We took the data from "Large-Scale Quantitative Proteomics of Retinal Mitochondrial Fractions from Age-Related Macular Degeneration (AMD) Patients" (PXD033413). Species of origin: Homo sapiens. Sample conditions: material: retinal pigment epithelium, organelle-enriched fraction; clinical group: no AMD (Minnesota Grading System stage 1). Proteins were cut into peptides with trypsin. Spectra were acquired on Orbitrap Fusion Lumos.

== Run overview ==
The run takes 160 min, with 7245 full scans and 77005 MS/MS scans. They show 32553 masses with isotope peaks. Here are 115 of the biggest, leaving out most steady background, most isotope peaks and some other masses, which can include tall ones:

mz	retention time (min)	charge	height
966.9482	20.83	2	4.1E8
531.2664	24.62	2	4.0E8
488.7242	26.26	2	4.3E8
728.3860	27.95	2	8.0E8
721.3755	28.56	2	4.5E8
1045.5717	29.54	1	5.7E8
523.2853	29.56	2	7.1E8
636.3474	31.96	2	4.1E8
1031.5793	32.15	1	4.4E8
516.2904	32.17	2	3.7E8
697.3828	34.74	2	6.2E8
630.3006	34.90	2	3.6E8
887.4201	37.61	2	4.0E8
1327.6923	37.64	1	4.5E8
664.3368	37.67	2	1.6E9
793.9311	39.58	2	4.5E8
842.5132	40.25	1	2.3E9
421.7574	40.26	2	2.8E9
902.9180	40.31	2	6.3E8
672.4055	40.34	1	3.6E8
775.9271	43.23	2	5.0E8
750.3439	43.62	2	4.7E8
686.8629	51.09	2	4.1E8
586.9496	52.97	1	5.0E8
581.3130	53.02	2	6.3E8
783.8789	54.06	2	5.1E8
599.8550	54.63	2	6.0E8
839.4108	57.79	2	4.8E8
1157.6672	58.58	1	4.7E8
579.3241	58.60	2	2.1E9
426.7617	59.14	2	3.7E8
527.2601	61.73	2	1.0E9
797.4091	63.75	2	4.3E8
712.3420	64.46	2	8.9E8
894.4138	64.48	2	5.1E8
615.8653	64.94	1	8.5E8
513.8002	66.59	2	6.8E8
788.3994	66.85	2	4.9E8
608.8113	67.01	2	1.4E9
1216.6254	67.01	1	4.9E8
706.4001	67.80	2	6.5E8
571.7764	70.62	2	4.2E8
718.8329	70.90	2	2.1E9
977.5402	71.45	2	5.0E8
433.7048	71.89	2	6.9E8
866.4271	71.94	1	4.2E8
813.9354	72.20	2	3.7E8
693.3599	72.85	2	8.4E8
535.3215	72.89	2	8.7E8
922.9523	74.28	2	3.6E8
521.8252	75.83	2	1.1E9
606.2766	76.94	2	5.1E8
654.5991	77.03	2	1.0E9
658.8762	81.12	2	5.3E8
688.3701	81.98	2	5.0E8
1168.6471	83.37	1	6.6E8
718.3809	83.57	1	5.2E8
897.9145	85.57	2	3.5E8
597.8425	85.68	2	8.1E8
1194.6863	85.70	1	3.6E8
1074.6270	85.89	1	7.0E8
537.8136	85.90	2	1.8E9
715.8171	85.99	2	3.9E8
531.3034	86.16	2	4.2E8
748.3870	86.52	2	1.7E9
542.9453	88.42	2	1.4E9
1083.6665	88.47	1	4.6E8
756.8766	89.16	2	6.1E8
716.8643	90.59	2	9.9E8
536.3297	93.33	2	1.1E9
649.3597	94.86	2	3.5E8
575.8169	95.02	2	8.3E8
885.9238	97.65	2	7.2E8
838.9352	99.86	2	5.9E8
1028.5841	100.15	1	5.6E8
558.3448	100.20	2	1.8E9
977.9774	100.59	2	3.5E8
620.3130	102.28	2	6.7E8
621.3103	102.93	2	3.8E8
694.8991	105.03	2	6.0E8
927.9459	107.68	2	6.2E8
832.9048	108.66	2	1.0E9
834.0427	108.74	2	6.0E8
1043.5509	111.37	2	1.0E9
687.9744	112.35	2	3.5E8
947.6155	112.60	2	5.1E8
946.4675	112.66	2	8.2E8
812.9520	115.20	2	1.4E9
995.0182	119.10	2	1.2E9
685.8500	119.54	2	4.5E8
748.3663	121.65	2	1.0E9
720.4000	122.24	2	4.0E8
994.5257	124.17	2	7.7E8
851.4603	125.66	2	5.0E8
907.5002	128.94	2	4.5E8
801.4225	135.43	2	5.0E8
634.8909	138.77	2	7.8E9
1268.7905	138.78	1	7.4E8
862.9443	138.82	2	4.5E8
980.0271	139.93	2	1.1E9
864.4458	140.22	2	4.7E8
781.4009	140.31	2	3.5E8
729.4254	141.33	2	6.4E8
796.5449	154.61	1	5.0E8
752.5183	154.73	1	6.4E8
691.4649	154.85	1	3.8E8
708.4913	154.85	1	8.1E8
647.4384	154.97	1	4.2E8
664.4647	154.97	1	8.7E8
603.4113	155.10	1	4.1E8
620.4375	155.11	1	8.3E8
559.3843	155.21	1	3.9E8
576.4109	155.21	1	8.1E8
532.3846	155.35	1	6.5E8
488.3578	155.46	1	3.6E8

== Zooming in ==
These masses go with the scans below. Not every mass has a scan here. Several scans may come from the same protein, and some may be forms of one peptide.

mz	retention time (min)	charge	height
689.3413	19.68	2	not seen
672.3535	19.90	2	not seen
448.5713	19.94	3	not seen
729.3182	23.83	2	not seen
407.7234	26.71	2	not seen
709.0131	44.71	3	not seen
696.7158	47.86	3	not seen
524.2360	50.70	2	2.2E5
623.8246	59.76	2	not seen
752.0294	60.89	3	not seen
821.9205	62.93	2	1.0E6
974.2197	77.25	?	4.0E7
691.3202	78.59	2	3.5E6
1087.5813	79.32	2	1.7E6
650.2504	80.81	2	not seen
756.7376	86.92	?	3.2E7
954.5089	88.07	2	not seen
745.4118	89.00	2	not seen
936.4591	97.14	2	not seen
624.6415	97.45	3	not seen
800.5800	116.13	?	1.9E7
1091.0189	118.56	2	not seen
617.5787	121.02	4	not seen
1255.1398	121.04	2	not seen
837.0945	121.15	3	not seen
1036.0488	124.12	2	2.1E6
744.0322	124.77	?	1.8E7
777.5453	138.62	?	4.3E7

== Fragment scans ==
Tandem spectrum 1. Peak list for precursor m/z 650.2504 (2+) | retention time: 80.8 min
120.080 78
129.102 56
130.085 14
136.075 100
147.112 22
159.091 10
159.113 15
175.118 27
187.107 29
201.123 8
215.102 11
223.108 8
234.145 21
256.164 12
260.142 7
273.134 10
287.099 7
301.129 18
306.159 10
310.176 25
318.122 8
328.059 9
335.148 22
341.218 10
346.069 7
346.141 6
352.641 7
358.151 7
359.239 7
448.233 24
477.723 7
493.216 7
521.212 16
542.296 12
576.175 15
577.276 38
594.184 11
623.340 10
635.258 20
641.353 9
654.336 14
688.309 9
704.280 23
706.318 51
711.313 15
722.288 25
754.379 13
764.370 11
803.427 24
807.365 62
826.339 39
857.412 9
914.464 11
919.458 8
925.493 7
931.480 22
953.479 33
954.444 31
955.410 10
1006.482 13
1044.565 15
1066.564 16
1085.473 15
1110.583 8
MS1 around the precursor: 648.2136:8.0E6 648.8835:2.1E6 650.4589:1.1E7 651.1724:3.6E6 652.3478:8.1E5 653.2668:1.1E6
Rank 1: C(+39.99)SDFTEEIC(+57.02)R
Reliability: 0.70
Close rivals: something unlisted (0.30)
Protein: Isocitrate dehydrogenase [NAD] subunit alpha, mitochondrial (IDH3A, P50213), if the peptide is right
Fragment annotation:
120.080 imm(F)
175.118 y(1)
318.122 y(2)-NH3
328.059 b(3)-H2O
335.148 y(2)
346.069 b(3)
448.233 y(3)
477.723 y(7)^2
576.175 b(5)-H2O
577.276 y(4)
594.184 b(5)
688.309 y(5)-H2O
706.318 y(5)
807.365 y(6)
954.444 y(7)

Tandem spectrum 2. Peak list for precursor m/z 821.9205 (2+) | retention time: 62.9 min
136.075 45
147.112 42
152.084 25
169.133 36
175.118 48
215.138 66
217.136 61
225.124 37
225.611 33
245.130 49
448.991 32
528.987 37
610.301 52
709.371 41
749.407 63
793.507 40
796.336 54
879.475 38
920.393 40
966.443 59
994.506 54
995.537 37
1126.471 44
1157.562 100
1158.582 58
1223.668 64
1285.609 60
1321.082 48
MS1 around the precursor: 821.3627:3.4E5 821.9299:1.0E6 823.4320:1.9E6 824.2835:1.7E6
Rank 1: LMLQYDAVVNSPHR
Reliability: 0.99
Protein: Solute carrier family 25 member 32 (SLC25A32, Q9H2D1)
Fragment annotation:
136.075 imm(Y)
175.118 y(1)
217.136 a(2)
245.130 b(2)
610.301 y(5)
709.371 y(6)
879.475 y(8)
994.506 y(9)
1157.562 y(10)

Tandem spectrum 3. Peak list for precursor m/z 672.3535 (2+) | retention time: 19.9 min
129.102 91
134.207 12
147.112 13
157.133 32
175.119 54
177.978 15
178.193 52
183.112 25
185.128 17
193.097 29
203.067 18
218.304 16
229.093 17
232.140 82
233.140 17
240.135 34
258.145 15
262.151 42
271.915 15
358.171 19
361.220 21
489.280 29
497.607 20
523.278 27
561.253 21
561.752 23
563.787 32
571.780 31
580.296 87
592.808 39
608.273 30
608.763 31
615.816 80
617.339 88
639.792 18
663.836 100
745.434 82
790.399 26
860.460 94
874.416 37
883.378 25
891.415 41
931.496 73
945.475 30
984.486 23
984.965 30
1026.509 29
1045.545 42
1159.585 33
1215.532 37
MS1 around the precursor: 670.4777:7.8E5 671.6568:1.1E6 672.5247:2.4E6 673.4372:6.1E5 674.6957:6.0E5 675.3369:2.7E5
Rank 1: LANNADKQQVSR
Reliability: 0.99
Protein: Transmembrane and coiled-coil domains protein 2 (TMCC2, O75069)
Fragment annotation:
157.133 a(2)
175.119 y(1)
185.128 b(2)
229.093 int. NN
262.151 y(2)
361.220 y(3)
489.280 y(4)
523.278 y(9)^2
571.780 y(10)-NH3^2
580.296 y(10)^2
615.816 y(11)^2
617.339 y(5)
663.836 parent-NH3^2
745.434 y(6)
860.460 y(7)
931.496 y(8)
1045.545 y(9)
1159.585 y(10)

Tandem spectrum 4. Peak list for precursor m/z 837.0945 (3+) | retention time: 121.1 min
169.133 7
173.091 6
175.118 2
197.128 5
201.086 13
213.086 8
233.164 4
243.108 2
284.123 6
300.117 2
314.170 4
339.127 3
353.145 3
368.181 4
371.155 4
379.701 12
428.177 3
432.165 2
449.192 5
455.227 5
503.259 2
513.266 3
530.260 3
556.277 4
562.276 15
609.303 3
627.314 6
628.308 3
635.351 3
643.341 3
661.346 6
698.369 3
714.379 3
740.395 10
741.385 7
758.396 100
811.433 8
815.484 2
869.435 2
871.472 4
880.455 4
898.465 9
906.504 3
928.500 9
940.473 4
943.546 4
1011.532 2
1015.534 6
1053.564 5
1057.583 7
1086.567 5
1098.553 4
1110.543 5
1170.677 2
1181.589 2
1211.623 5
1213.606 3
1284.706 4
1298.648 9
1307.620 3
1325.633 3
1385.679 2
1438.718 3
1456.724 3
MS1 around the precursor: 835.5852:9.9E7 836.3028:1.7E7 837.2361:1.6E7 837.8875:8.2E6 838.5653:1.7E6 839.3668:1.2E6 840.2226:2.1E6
Rank 1: AELPPPYTAIASPDASGIPVINC(+57.02)R
Reliability: 0.99
Protein: Type 2 phosphatidylinositol 4,5-bisphosphate 4-phosphatase (PIP4P2, Q8N4L2)
Fragment annotation:
169.133 int. PV-CO
173.091 a(2)
175.118 y(1)
197.128 int. PV
201.086 b(2)
213.086 int. PD
284.123 int. PDA
300.117 int. SPD
314.170 b(3)
371.155 int. ASPD
379.701 y(6)^2
428.177 int. PDASG
432.165 y(3)-NH3
449.192 y(3)
455.227 int. PPPY
530.260 int. PPYTA
556.277 int. PPPYT
562.276 y(4)
627.314 int. PPPYTA
643.341 int. PPYTAI
661.346 y(5)
758.396 y(6)
869.435 b(8)
871.472 y(7)
928.500 y(8)
940.473 b(9)
1015.534 y(9)
1053.564 b(10)
1086.567 y(10)
1098.553 y(21)^2
1211.623 b(12)
1298.648 y(12)
1385.679 y(13)
1438.718 y(14)-H2O
1456.724 y(14)

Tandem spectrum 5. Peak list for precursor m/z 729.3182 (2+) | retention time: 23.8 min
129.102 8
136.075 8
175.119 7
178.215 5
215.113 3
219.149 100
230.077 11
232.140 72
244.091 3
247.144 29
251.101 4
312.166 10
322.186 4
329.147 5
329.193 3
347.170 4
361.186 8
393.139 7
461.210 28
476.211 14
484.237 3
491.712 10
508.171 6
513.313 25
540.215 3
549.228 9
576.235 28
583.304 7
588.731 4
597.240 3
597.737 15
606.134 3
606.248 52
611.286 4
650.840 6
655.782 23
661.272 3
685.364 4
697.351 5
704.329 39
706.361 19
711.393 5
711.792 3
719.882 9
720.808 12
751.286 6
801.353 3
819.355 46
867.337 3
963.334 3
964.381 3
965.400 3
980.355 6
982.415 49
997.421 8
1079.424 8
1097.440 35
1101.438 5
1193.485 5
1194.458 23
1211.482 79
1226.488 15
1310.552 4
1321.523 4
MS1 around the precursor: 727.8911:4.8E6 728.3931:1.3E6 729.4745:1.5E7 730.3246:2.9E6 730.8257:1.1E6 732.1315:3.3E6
Rank 1: FVNDYDKDNDGR
Reliability: 0.99
Protein: Reticulocalbin-2 (RCN2, Q14257)
Fragment annotation:
136.075 imm(Y)
175.119 y(1)
215.113 y(2)-NH3
219.149 a(2)
230.077 int. ND
232.140 y(2)
247.144 b(2)
329.147 int. VND
347.170 y(3)
361.186 b(3)
393.139 int. NDY
461.210 y(4)
476.211 b(4)
491.712 y(8)^2
540.215 y(9)-H2O^2
549.228 y(9)^2
576.235 y(5)
597.240 y(10)-H2O^2
597.737 y(10)-NH3^2
606.248 y(10)^2
655.782 y(11)^2
704.329 y(6)
720.808 parent-NH3^2
801.353 y(7)-H2O
819.355 y(7)
965.400 y(8)-NH3
982.415 y(8)
997.421 b(8)
1079.424 y(9)-H2O
1097.440 y(9)
1193.485 y(10)-H2O
1194.458 y(10)-NH3
1211.482 y(10)
1226.488 b(10)
1310.552 y(11)

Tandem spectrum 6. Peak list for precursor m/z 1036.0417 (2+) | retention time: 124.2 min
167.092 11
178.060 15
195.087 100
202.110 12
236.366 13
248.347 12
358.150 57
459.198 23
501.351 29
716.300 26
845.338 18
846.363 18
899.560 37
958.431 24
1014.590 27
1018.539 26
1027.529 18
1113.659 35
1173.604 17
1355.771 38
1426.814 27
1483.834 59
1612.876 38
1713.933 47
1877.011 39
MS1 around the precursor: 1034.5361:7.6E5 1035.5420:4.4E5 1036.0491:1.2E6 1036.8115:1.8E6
Rank 1: GHYTEGAELVDAVLDVVRK
Reliability: 0.99
Protein: Tubulin beta-4A chain (TUBB4A, P04350) (or a close relative)
Fragment annotation:
167.092 a(2)
195.087 b(2)
358.150 b(3)
459.198 b(4)
501.351 y(4)
716.300 b(7)
845.338 b(8)
899.560 y(8)
958.431 b(9)
1014.590 y(9)
1027.529 parent-NH3^2
1113.659 y(10)
1355.771 y(12)
1426.814 y(13)
1483.834 y(14)
1612.876 y(15)
1713.933 y(16)
1877.011 y(17)

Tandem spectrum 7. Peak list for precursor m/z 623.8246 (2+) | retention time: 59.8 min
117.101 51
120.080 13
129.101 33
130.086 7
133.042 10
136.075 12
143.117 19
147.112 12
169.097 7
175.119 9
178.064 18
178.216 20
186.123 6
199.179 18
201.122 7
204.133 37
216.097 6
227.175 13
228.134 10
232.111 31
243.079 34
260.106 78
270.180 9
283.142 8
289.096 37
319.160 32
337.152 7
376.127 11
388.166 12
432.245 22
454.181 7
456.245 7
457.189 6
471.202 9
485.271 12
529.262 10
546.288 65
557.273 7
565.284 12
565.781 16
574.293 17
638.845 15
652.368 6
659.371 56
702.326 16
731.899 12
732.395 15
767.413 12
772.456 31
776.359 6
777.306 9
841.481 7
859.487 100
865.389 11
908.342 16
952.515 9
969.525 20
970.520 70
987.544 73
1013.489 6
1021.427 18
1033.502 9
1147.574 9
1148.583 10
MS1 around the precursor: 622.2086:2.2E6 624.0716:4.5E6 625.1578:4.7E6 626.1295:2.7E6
Rank 1: VC(+57.02)QSLINLDGK
Reliability: 0.99
Protein: Type 2 phosphatidylinositol 4,5-bisphosphate 4-phosphatase (PIP4P2, Q8N4L2)
Fragment annotation:
129.101 y(1)-H2O
130.086 y(1)-NH3
133.042 imm(C(cam))
147.112 y(1)
186.123 y(2)-H2O
199.179 int. LI-CO
201.122 int. SL
204.133 y(2)
216.097 int. QS
227.175 int. LI
228.134 int. IN
232.111 a(2)
260.106 b(2)
289.096 int. C(+57.02)Q
319.160 y(3)
376.127 int. C(+57.02)QS
388.166 b(3)
432.245 y(4)
456.245 int. INLD
457.189 b(4)-H2O
485.271 y(9)-H2O^2
529.262 y(5)-NH3
546.288 y(5)
565.284 y(10)-H2O^2
565.781 y(10)-NH3^2
574.293 y(10)^2
659.371 y(6)
772.456 y(7)
841.481 y(8)-H2O
859.487 y(8)
970.520 y(9)-NH3
987.544 y(9)
1147.574 y(10)
1148.583 y(10) 13C

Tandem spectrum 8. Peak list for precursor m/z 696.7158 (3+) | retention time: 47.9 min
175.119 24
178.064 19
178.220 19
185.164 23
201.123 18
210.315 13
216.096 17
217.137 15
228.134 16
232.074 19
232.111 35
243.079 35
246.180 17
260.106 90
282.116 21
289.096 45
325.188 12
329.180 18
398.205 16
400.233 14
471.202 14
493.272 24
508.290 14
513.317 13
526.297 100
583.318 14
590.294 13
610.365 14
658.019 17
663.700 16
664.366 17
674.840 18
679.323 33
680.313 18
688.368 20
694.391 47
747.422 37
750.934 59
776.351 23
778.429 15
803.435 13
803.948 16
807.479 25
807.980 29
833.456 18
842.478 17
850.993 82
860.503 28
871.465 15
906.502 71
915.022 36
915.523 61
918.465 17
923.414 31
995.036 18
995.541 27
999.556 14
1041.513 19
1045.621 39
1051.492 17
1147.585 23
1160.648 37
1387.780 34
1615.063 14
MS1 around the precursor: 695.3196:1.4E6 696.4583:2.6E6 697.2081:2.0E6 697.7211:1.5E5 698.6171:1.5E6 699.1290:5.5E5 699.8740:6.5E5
Against scan 7, the neutral mass is about 841.49 Da heavier. The peaks in common include that scan's b(2). Shifted by that mass, divided by the ion's charge: scan 7's y(2) to 1045.621 (y(9) here), y(3) to 1160.648 (y(10) here), y(5) to 1387.780 (y(12) here), y(10)^2 to 995.036 (y(17)^2 here).
Rank 1: VC(+57.02)QSLINLDGKLHQHVVK
Reliability: 0.99
Protein: Type 2 phosphatidylinositol 4,5-bisphosphate 4-phosphatase (PIP4P2, Q8N4L2)
Fragment annotation:
201.123 int. SL
216.096 int. QS
228.134 int. IN
232.111 a(2)
246.180 y(2)
260.106 b(2)
289.096 int. C(+57.02)Q
329.180 int. QSL
610.365 y(5)
694.391 y(12)^2
747.422 y(6)
750.934 y(13)^2
807.479 y(14)^2
807.980 y(14)^2 13C
842.478 y(15)-NH3^2
850.993 y(15)^2
860.503 y(7)
906.502 y(16)-NH3^2
915.022 y(16)^2
915.523 y(16)^2 13C
995.036 y(17)^2
995.541 y(17)^2 13C
1045.621 y(9)
1160.648 y(10)
1387.780 y(12)

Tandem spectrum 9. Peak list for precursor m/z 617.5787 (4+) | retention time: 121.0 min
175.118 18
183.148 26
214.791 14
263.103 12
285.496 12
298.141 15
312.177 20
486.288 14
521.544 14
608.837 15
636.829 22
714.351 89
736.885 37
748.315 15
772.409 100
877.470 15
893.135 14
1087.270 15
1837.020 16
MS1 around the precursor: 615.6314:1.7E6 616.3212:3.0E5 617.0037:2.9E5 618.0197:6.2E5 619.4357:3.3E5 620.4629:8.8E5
Rank 1: GRPTSTNPIASIFAWTRGLEHR
Reliability: 0.90
Protein: Isocitrate dehydrogenase [NADP], mitochondrial (IDH2, P48735)
Fragment annotation:
175.118 y(1)
312.177 y(2)
636.829 y(10)^2
714.351 b(7)
736.885 y(12)^2
772.409 y(13)^2
877.470 y(15)^2

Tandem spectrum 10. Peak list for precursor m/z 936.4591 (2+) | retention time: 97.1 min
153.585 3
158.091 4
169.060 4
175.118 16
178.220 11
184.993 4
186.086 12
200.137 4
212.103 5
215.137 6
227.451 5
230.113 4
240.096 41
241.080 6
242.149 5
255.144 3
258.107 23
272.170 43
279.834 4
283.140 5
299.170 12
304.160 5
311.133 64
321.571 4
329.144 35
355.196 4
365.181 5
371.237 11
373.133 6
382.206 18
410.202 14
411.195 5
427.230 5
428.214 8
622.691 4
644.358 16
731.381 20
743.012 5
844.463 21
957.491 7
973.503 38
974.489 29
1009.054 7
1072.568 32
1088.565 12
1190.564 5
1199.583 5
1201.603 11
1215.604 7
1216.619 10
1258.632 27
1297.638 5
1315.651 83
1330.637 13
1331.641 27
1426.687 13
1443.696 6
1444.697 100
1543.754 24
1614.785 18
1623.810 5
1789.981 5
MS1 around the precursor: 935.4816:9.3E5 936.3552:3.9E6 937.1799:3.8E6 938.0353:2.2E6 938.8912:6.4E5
Rank 1: EQAVEGGEVELSC(+57.02)LVPR
Reliability: 0.99
Protein: Cell adhesion molecule 4 (CADM4, Q8NFZ8)
Fragment annotation:
158.091 y(1)-NH3
175.118 y(1)
230.113 a(2)
240.096 b(2)-H2O
241.080 b(2)-NH3
255.144 y(2)-NH3
258.107 b(2)
272.170 y(2)
299.170 int. QAV
311.133 b(3)-H2O
329.144 b(3)
371.237 y(3)
373.133 int. EGGE
410.202 b(4)-H2O
428.214 b(4)
644.358 y(5)
731.381 y(6)
844.463 y(7)
973.503 y(8)
1072.568 y(9)
1201.603 y(10)
1258.632 y(11)
1297.638 y(12)-H2O
1315.651 y(12)
1426.687 y(13)-H2O
1444.697 y(13)
1543.754 y(14)
1614.785 y(15)

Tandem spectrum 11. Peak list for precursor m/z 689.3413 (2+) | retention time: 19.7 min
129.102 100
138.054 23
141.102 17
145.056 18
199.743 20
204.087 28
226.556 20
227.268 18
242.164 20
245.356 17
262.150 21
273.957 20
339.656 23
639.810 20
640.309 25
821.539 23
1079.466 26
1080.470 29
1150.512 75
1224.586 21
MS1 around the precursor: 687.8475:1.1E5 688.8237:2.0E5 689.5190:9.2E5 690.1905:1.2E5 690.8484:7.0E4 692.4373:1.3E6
Rank 1: KVVQAEM(+15.99)ANESR
Reliability: 0.60
Close rivals: something unlisted (0.40)
Protein: Fibronectin type III and SPRY domain-containing protein 2 (FSD2, A1L4K1), if the peptide is right
Fragment annotation:
262.150 y(2)
1150.512 y(10)

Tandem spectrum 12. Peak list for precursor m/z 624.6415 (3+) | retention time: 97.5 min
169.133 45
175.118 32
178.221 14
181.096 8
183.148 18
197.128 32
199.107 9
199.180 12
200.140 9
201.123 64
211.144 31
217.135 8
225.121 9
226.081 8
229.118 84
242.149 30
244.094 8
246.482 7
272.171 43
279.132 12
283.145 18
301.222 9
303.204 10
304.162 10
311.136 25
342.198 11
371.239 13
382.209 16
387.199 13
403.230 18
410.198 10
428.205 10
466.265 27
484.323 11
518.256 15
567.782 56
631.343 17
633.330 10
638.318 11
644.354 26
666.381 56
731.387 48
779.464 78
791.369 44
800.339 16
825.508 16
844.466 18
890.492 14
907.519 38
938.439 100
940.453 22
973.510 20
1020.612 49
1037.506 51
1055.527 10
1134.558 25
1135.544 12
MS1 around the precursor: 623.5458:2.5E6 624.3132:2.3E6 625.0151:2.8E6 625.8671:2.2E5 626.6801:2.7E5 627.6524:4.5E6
The same neutral mass as scan 10, at another charge and at about the same time. Shared peaks include scan 10's y(1), y(2), y(3), y(5), y(6), y(7) and y(8).
Rank 1: EQAVEGGEVELSC(+57.02)LVPR
Reliability: 0.99
Protein: Cell adhesion molecule 4 (CADM4, Q8NFZ8)
Fragment annotation:
175.118 y(1)
272.171 y(2)
311.136 b(3)-H2O
371.239 y(3)
410.198 b(4)-H2O
484.323 y(4)
644.354 y(5)
731.387 y(6)
800.339 b(8)
844.466 y(7)
973.510 y(8)

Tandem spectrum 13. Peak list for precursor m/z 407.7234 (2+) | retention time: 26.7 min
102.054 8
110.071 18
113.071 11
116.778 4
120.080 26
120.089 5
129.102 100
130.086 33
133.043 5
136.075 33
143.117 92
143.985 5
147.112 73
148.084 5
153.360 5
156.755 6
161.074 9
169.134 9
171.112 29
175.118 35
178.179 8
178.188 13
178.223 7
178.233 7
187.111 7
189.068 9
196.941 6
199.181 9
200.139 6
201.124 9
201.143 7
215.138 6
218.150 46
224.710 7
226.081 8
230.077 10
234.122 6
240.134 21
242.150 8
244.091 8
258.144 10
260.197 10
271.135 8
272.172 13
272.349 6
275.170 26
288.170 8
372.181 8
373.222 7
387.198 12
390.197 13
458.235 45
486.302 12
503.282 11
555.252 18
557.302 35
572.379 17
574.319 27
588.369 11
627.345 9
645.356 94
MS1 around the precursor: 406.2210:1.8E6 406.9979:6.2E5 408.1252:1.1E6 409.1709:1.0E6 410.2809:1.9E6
Rank 1: TVGVADPR
Reliability: 0.99
Protein: Serine/threonine-protein kinase SIK3 (SIK3, Q9Y2K2)
Fragment annotation:
175.118 y(1)
201.124 b(2)
240.134 b(3)-H2O
258.144 b(3)
272.172 y(2)
387.198 y(3)
458.235 y(4)
557.302 y(5)

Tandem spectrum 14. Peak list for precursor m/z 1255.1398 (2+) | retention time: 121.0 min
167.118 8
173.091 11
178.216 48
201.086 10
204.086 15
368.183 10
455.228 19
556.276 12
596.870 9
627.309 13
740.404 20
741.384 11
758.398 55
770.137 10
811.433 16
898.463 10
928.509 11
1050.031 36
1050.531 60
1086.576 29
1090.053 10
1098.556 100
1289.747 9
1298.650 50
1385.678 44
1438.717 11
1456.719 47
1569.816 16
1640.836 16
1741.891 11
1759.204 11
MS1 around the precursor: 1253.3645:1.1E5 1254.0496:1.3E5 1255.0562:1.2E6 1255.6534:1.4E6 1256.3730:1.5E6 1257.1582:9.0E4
Same neutral mass as scan 4, at another charge and at about the same time. Shared peaks include scan 4's b(2), y(6), y(8), y(10), y(12), y(13), y(14) and y(21)^2.
Rank 1: AELPPPYTAIASPDASGIPVINC(+57.02)R
Reliability: 0.99
Protein: Type 2 phosphatidylinositol 4,5-bisphosphate 4-phosphatase (PIP4P2, Q8N4L2)
Fragment annotation:
173.091 a(2)
201.086 b(2)
455.228 int. PPPY
556.276 int. PPPYT
627.309 int. PPPYTA
758.398 y(6)
928.509 y(8)
1050.031 y(20)^2
1050.531 y(20)^2 13C
1086.576 y(10)
1090.053 y(21)-NH3^2
1098.556 y(21)^2
1298.650 y(12)
1385.678 y(13)
1438.717 y(14)-H2O
1456.719 y(14)
1569.816 y(15)
1640.836 y(16)
1741.891 y(17)

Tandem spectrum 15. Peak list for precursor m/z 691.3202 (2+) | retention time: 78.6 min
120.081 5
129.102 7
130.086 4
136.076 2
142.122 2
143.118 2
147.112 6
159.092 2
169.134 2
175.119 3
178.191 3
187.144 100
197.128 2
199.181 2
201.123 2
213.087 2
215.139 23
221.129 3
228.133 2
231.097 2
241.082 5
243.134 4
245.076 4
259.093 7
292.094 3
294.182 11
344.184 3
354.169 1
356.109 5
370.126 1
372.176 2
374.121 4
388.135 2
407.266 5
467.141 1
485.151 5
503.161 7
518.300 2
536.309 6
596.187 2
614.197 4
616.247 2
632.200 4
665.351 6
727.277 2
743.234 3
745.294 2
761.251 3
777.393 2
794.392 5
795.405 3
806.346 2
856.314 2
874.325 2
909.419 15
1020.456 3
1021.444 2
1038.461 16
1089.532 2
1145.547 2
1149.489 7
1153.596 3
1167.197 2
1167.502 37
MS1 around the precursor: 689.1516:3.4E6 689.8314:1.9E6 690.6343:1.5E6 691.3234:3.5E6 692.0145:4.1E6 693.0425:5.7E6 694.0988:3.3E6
Rank 1: TLEEDEEELFK
Reliability: 0.99
Protein: Ran-specific GTPase-activating protein (RANBP1, P43487)
Fragment annotation:
120.081 imm(F)
129.102 y(1)-H2O
130.086 y(1)-NH3
147.112 y(1)
187.144 a(2)
197.128 b(2)-H2O
215.139 b(2)
231.097 int. EE-CO
241.082 int. EE-H2O
243.134 int. LE
245.076 int. ED
259.093 int. EE
294.182 y(2)
344.184 b(3)
356.109 int. EED-H2O
370.126 int. EEE-H2O
372.176 int. LEE
374.121 int. EED
388.135 int. EEE
407.266 y(3)
503.161 int. EEDE
518.300 y(4)-H2O
536.309 y(4)
665.351 y(5)
794.392 y(6)
909.419 y(7)
1020.456 y(8)-H2O
1021.444 y(8)-NH3
1038.461 y(8)
1149.489 y(9)-H2O
1167.502 y(9)

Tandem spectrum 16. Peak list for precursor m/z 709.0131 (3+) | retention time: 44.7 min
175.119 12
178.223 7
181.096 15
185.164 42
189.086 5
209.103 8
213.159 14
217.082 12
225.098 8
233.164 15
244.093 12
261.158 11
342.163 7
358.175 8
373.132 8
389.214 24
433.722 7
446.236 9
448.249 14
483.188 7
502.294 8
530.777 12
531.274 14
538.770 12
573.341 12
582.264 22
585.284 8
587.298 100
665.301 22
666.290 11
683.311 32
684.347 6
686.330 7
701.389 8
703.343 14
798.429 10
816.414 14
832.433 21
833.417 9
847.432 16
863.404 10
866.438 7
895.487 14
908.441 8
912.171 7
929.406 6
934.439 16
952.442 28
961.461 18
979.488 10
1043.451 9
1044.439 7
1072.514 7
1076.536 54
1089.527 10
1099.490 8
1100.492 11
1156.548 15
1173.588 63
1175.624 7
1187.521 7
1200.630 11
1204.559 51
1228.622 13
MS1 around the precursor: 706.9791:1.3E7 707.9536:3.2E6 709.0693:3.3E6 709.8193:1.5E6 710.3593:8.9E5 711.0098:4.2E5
Rank 1: SHSGNVTPTAPPYLQESSPR
Reliability: 0.99
Protein: Type 2 phosphatidylinositol 4,5-bisphosphate 4-phosphatase (PIP4P2, Q8N4L2)
Fragment annotation:
175.119 y(1)
189.086 int. ES-CO
217.082 int. ES
225.098 b(2)
342.163 b(7)^2
358.175 int. PPY
446.236 y(4)
483.188 b(5)
538.770 y(9)^2
582.264 b(6)
587.298 y(10)^2
665.301 b(7)-H2O
666.290 b(7)-NH3
683.311 b(7)
703.343 y(6)
816.414 y(7)
863.404 b(9)-H2O
934.439 b(10)-H2O
952.442 b(10)
961.461 y(8)-H2O
979.488 y(8)
1076.536 y(9)
1156.548 y(10)-NH3
1173.588 y(10)

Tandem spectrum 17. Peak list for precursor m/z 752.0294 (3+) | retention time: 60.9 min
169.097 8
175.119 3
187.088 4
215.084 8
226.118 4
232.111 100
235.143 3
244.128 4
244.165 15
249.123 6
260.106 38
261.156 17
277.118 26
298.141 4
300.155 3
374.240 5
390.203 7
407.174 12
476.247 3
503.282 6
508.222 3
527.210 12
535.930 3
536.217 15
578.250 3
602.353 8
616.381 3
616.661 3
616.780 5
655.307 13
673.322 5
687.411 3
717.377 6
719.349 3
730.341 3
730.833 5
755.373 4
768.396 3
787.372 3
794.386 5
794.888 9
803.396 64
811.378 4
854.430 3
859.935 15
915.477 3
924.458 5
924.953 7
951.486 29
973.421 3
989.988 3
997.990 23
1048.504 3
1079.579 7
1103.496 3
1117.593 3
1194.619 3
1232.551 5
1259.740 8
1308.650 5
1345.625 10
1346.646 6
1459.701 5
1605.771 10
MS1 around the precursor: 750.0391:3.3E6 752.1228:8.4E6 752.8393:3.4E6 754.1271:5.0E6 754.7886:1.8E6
Rank 1: C(+57.02)VFELPAENDKPHDVEINK
Reliability: 0.99
Protein: Vesicle-associated membrane protein-associated protein B/C (VAPB, O95292)
Fragment annotation:
169.097 int. PA
232.111 a(2)
244.128 y(2)-NH3
249.123 int. FE-CO
260.106 b(2)
261.156 y(2)
277.118 int. FE
298.141 int. PAE
374.240 y(3)
390.203 int. FEL
407.174 b(3)
476.247 y(8)^2
503.282 y(4)
508.222 a(4)
527.210 int. PAEND
536.217 b(4)
602.353 y(5)
655.307 int. PAENDK
717.377 y(6)
719.349 y(12)^2
794.386 y(14)-H2O^2
794.888 y(14)-NH3^2
803.396 y(14)^2
854.430 y(7)
859.935 y(15)^2
924.458 y(16)^2
924.953 y(16)^2 13C
951.486 y(8)
997.990 y(17)^2
1079.579 y(9)
1194.619 y(10)
1308.650 y(11)
1605.771 y(14)

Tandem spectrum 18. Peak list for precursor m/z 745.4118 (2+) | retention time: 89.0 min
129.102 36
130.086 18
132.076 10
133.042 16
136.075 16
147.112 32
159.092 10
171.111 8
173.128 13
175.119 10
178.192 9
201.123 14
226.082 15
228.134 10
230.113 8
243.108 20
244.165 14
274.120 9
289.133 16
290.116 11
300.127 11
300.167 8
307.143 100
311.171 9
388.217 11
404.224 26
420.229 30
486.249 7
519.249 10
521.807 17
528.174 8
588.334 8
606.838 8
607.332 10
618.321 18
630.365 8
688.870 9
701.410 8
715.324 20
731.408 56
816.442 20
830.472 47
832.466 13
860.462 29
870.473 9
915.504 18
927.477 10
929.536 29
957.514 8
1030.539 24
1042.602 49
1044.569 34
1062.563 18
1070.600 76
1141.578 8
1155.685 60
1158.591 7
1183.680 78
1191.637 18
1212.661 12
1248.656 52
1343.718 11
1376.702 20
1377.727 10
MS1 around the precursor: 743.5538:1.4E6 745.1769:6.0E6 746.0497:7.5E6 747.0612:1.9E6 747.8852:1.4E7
Rank 1: LGGTVFREPIIC(+57.02)K
Reliability: 0.99
Protein: Isocitrate dehydrogenase [NADP], mitochondrial (IDH2, P48735)
Fragment annotation:
129.102 y(1)-H2O
130.086 y(1)-NH3
133.042 imm(C(cam))
147.112 y(1)
171.111 b(2)
173.128 int. TV-CO
201.123 int. TV
228.134 b(3)
274.120 int. IC(+57.02)
289.133 y(2)-H2O
290.116 y(2)-NH3
307.143 y(2)
311.171 b(4)-H2O
420.229 y(3)
630.365 y(5)
688.870 y(12)^2
731.408 b(7)
832.466 a(8)
860.462 b(8)
915.504 y(7)
957.514 b(9)
1042.602 a(10)
1044.569 y(8)-H2O
1062.563 y(8)
1070.600 b(10)
1155.685 a(11)
1183.680 b(11)
1343.718 b(12)

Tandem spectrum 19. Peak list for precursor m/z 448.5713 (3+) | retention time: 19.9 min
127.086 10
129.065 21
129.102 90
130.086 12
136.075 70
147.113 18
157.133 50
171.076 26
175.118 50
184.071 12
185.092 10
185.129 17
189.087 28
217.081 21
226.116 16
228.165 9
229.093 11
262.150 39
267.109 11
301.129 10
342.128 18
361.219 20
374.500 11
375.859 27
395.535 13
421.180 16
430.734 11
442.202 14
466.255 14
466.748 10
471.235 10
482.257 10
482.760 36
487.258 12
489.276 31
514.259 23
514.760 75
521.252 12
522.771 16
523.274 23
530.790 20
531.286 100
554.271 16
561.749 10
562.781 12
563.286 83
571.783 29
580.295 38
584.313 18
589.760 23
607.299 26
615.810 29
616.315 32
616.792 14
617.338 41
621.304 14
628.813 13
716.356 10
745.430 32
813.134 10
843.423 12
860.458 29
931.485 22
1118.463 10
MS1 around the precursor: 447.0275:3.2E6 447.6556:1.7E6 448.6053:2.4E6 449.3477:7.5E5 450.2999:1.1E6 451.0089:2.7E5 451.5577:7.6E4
The same neutral mass as scan 3, at another charge and at about the same time. Recurring here: that scan's y(4), y(5), y(6), y(7), y(8), y(9)^2, y(10)^2 and y(11)^2.
Rank 1: LANNADKQQVSR
Reliability: 0.99
Protein: Transmembrane and coiled-coil domains protein 2 (TMCC2, O75069)
Fragment annotation:
157.133 a(2)
175.118 y(1)
185.129 b(2)
262.150 y(2)
361.219 y(3)
430.734 y(7)^2
466.255 y(8)^2
489.276 y(4)
514.760 y(9)-NH3^2
523.274 y(9)^2
571.783 y(10)-NH3^2
580.295 y(10)^2
607.299 y(11)-NH3^2
615.810 y(11)^2
616.315 y(11)^2 13C
617.338 y(5)
745.430 y(6)
843.423 y(7)-NH3
860.458 y(7)
931.485 y(8)

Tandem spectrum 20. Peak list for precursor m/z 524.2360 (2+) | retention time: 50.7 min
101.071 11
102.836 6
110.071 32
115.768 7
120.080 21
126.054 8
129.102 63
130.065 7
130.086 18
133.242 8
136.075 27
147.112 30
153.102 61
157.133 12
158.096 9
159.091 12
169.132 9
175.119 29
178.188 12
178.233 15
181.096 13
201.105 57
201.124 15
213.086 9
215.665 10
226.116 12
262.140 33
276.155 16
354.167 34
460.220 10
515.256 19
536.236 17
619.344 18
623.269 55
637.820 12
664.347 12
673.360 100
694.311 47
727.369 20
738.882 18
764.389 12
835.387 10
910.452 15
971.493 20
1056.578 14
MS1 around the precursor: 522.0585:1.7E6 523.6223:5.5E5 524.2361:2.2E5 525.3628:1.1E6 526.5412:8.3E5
Rank 1: (-17.03)-QELASMEEK
Reliability: 0.99
Protein: Transmembrane and coiled-coil domains protein 2 (TMCC2, O75069) (or a close relative)
Fragment annotation:
101.071 imm(Q)
129.102 y(1)-H2O
130.086 y(1)-NH3
147.112 y(1)
213.086 a(2)
276.155 y(2)
354.167 b(3)
536.236 y(4)
623.269 y(5)
694.311 y(6)

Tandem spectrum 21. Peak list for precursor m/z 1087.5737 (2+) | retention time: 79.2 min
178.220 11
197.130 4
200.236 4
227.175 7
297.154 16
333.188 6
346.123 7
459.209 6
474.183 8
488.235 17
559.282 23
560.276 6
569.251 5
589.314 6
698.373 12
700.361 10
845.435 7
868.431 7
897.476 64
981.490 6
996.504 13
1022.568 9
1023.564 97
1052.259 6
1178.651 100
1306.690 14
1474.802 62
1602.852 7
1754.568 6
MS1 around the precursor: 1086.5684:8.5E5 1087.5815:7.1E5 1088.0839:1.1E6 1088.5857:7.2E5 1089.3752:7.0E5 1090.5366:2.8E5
Rank 1: LISEEQPAQPALPIQPEGTR
Reliability: 0.90
Protein: Type 2 phosphatidylinositol 4,5-bisphosphate 4-phosphatase (PIP4P2, Q8N4L2)
Fragment annotation:
227.175 b(2)
297.154 int. QPA
333.188 y(3)
346.123 int. SEE
459.209 int. ISEE
474.183 int. SEEQ
559.282 y(5)
700.361 b(6)
868.431 b(8)
897.476 y(8)
996.504 b(9)
1178.651 y(11)
1306.690 y(12)
1474.802 y(14)
1602.852 y(15)

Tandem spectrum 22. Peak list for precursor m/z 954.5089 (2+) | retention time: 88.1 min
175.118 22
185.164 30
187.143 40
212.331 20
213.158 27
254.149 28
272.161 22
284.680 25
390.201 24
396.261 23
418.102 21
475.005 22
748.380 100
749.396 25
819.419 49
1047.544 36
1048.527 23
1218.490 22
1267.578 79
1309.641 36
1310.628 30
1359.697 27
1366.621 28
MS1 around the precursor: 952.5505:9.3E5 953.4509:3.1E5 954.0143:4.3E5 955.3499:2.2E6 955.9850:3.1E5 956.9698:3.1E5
Rank 1: none found

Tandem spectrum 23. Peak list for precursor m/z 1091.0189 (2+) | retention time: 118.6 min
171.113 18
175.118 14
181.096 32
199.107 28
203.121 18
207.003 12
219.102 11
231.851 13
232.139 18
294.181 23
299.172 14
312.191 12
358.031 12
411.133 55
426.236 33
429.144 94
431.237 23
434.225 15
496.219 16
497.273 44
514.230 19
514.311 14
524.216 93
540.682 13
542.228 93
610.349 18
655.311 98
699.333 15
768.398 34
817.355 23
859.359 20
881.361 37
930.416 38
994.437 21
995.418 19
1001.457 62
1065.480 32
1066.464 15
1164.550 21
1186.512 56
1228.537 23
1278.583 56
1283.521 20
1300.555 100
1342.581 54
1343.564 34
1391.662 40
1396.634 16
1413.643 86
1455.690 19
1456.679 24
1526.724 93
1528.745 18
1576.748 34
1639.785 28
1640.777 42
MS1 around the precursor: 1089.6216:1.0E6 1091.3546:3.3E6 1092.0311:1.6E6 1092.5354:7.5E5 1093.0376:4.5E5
Rank 1: C(+39.99)SPTLLLLNGQAAC(+57.02)HMAQGR
Reliability: 0.70
Close rivals: something unlisted (0.30)
Protein: Coatomer subunit epsilon (COPE, O14579), if the peptide is right
Fragment annotation:
171.113 int. PT-CO
175.118 y(1)
181.096 int. PT-H2O
199.107 int. PT
232.139 y(2)
294.181 int. PTL-H2O
312.191 int. PTL
411.133 b(4)-H2O
429.144 b(4)
431.237 y(4)
514.230 a(5)
524.216 b(5)-H2O
542.228 b(5)
655.311 b(6)
699.333 y(6)
768.398 b(7)
859.359 y(7)
930.416 y(8)
1001.457 y(9)
1186.512 y(11)
1283.521 y(12)-NH3
1300.555 y(12)
1396.634 y(13)-NH3
1413.643 y(13)
1526.724 y(14)
1639.785 y(15)
1640.777 y(15) 13C

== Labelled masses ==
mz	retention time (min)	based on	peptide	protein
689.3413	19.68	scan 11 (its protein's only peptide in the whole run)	KVVQAEM(+15.99)ANESR (uncertain)	FSD2, if the peptide is right (rests on one peptide)
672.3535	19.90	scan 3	LANNADKQQVSR	TMCC2
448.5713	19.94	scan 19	LANNADKQQVSR	TMCC2
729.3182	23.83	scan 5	FVNDYDKDNDGR	RCN2
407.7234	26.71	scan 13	TVGVADPR	SIK3
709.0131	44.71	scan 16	SHSGNVTPTAPPYLQESSPR	PIP4P2
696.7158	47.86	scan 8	VC(+57.02)QSLINLDGKLHQHVVK	PIP4P2
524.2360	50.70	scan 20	(-17.03)-QELASMEEK	TMCC2 (or a close relative)
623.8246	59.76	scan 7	VC(+57.02)QSLINLDGK	PIP4P2
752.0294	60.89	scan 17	C(+57.02)VFELPAENDKPHDVEINK	VAPB
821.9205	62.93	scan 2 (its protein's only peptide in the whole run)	LMLQYDAVVNSPHR	SLC25A32 (rests on one peptide)
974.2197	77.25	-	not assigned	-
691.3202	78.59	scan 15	TLEEDEEELFK	RANBP1
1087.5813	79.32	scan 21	LISEEQPAQPALPIQPEGTR	PIP4P2
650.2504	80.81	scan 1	C(+39.99)SDFTEEIC(+57.02)R (uncertain)	IDH3A, if the peptide is right
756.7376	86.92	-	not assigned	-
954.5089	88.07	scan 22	not assigned	-
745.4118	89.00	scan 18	LGGTVFREPIIC(+57.02)K	IDH2
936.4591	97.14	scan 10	EQAVEGGEVELSC(+57.02)LVPR	CADM4
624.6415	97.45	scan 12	EQAVEGGEVELSC(+57.02)LVPR	CADM4
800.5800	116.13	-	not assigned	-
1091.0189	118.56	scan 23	C(+39.99)SPTLLLLNGQAAC(+57.02)HMAQGR (uncertain)	COPE, if the peptide is right
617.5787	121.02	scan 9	GRPTSTNPIASIFAWTRGLEHR	IDH2
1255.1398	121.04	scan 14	AELPPPYTAIASPDASGIPVINC(+57.02)R	PIP4P2
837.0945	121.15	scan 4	AELPPPYTAIASPDASGIPVINC(+57.02)R	PIP4P2
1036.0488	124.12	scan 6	GHYTEGAELVDAVLDVVRK	TUBB4A (or a close relative)
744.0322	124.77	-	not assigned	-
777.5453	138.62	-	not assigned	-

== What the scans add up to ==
- Scans 3, 19 and 20: 2 peptides of Transmembrane and coiled-coil domains protein 2 (TMCC2, O75069). These scans cover residues 320-331 and 585-593 of its 709 residues. 1 of the peptides could also come from a close relative.
- Scans 4, 7, 8, 14, 16 and 21: 5 peptides of Type 2 phosphatidylinositol 4,5-bisphosphate 4-phosphatase (PIP4P2, Q8N4L2). These scans cover residues 16-77 and 132-151 of its 257 residues.
- Scans 9 and 18: 2 peptides of Isocitrate dehydrogenase [NADP], mitochondrial (IDH2, P48735). These scans cover residues 143-155 and 361-382 of its 452 residues.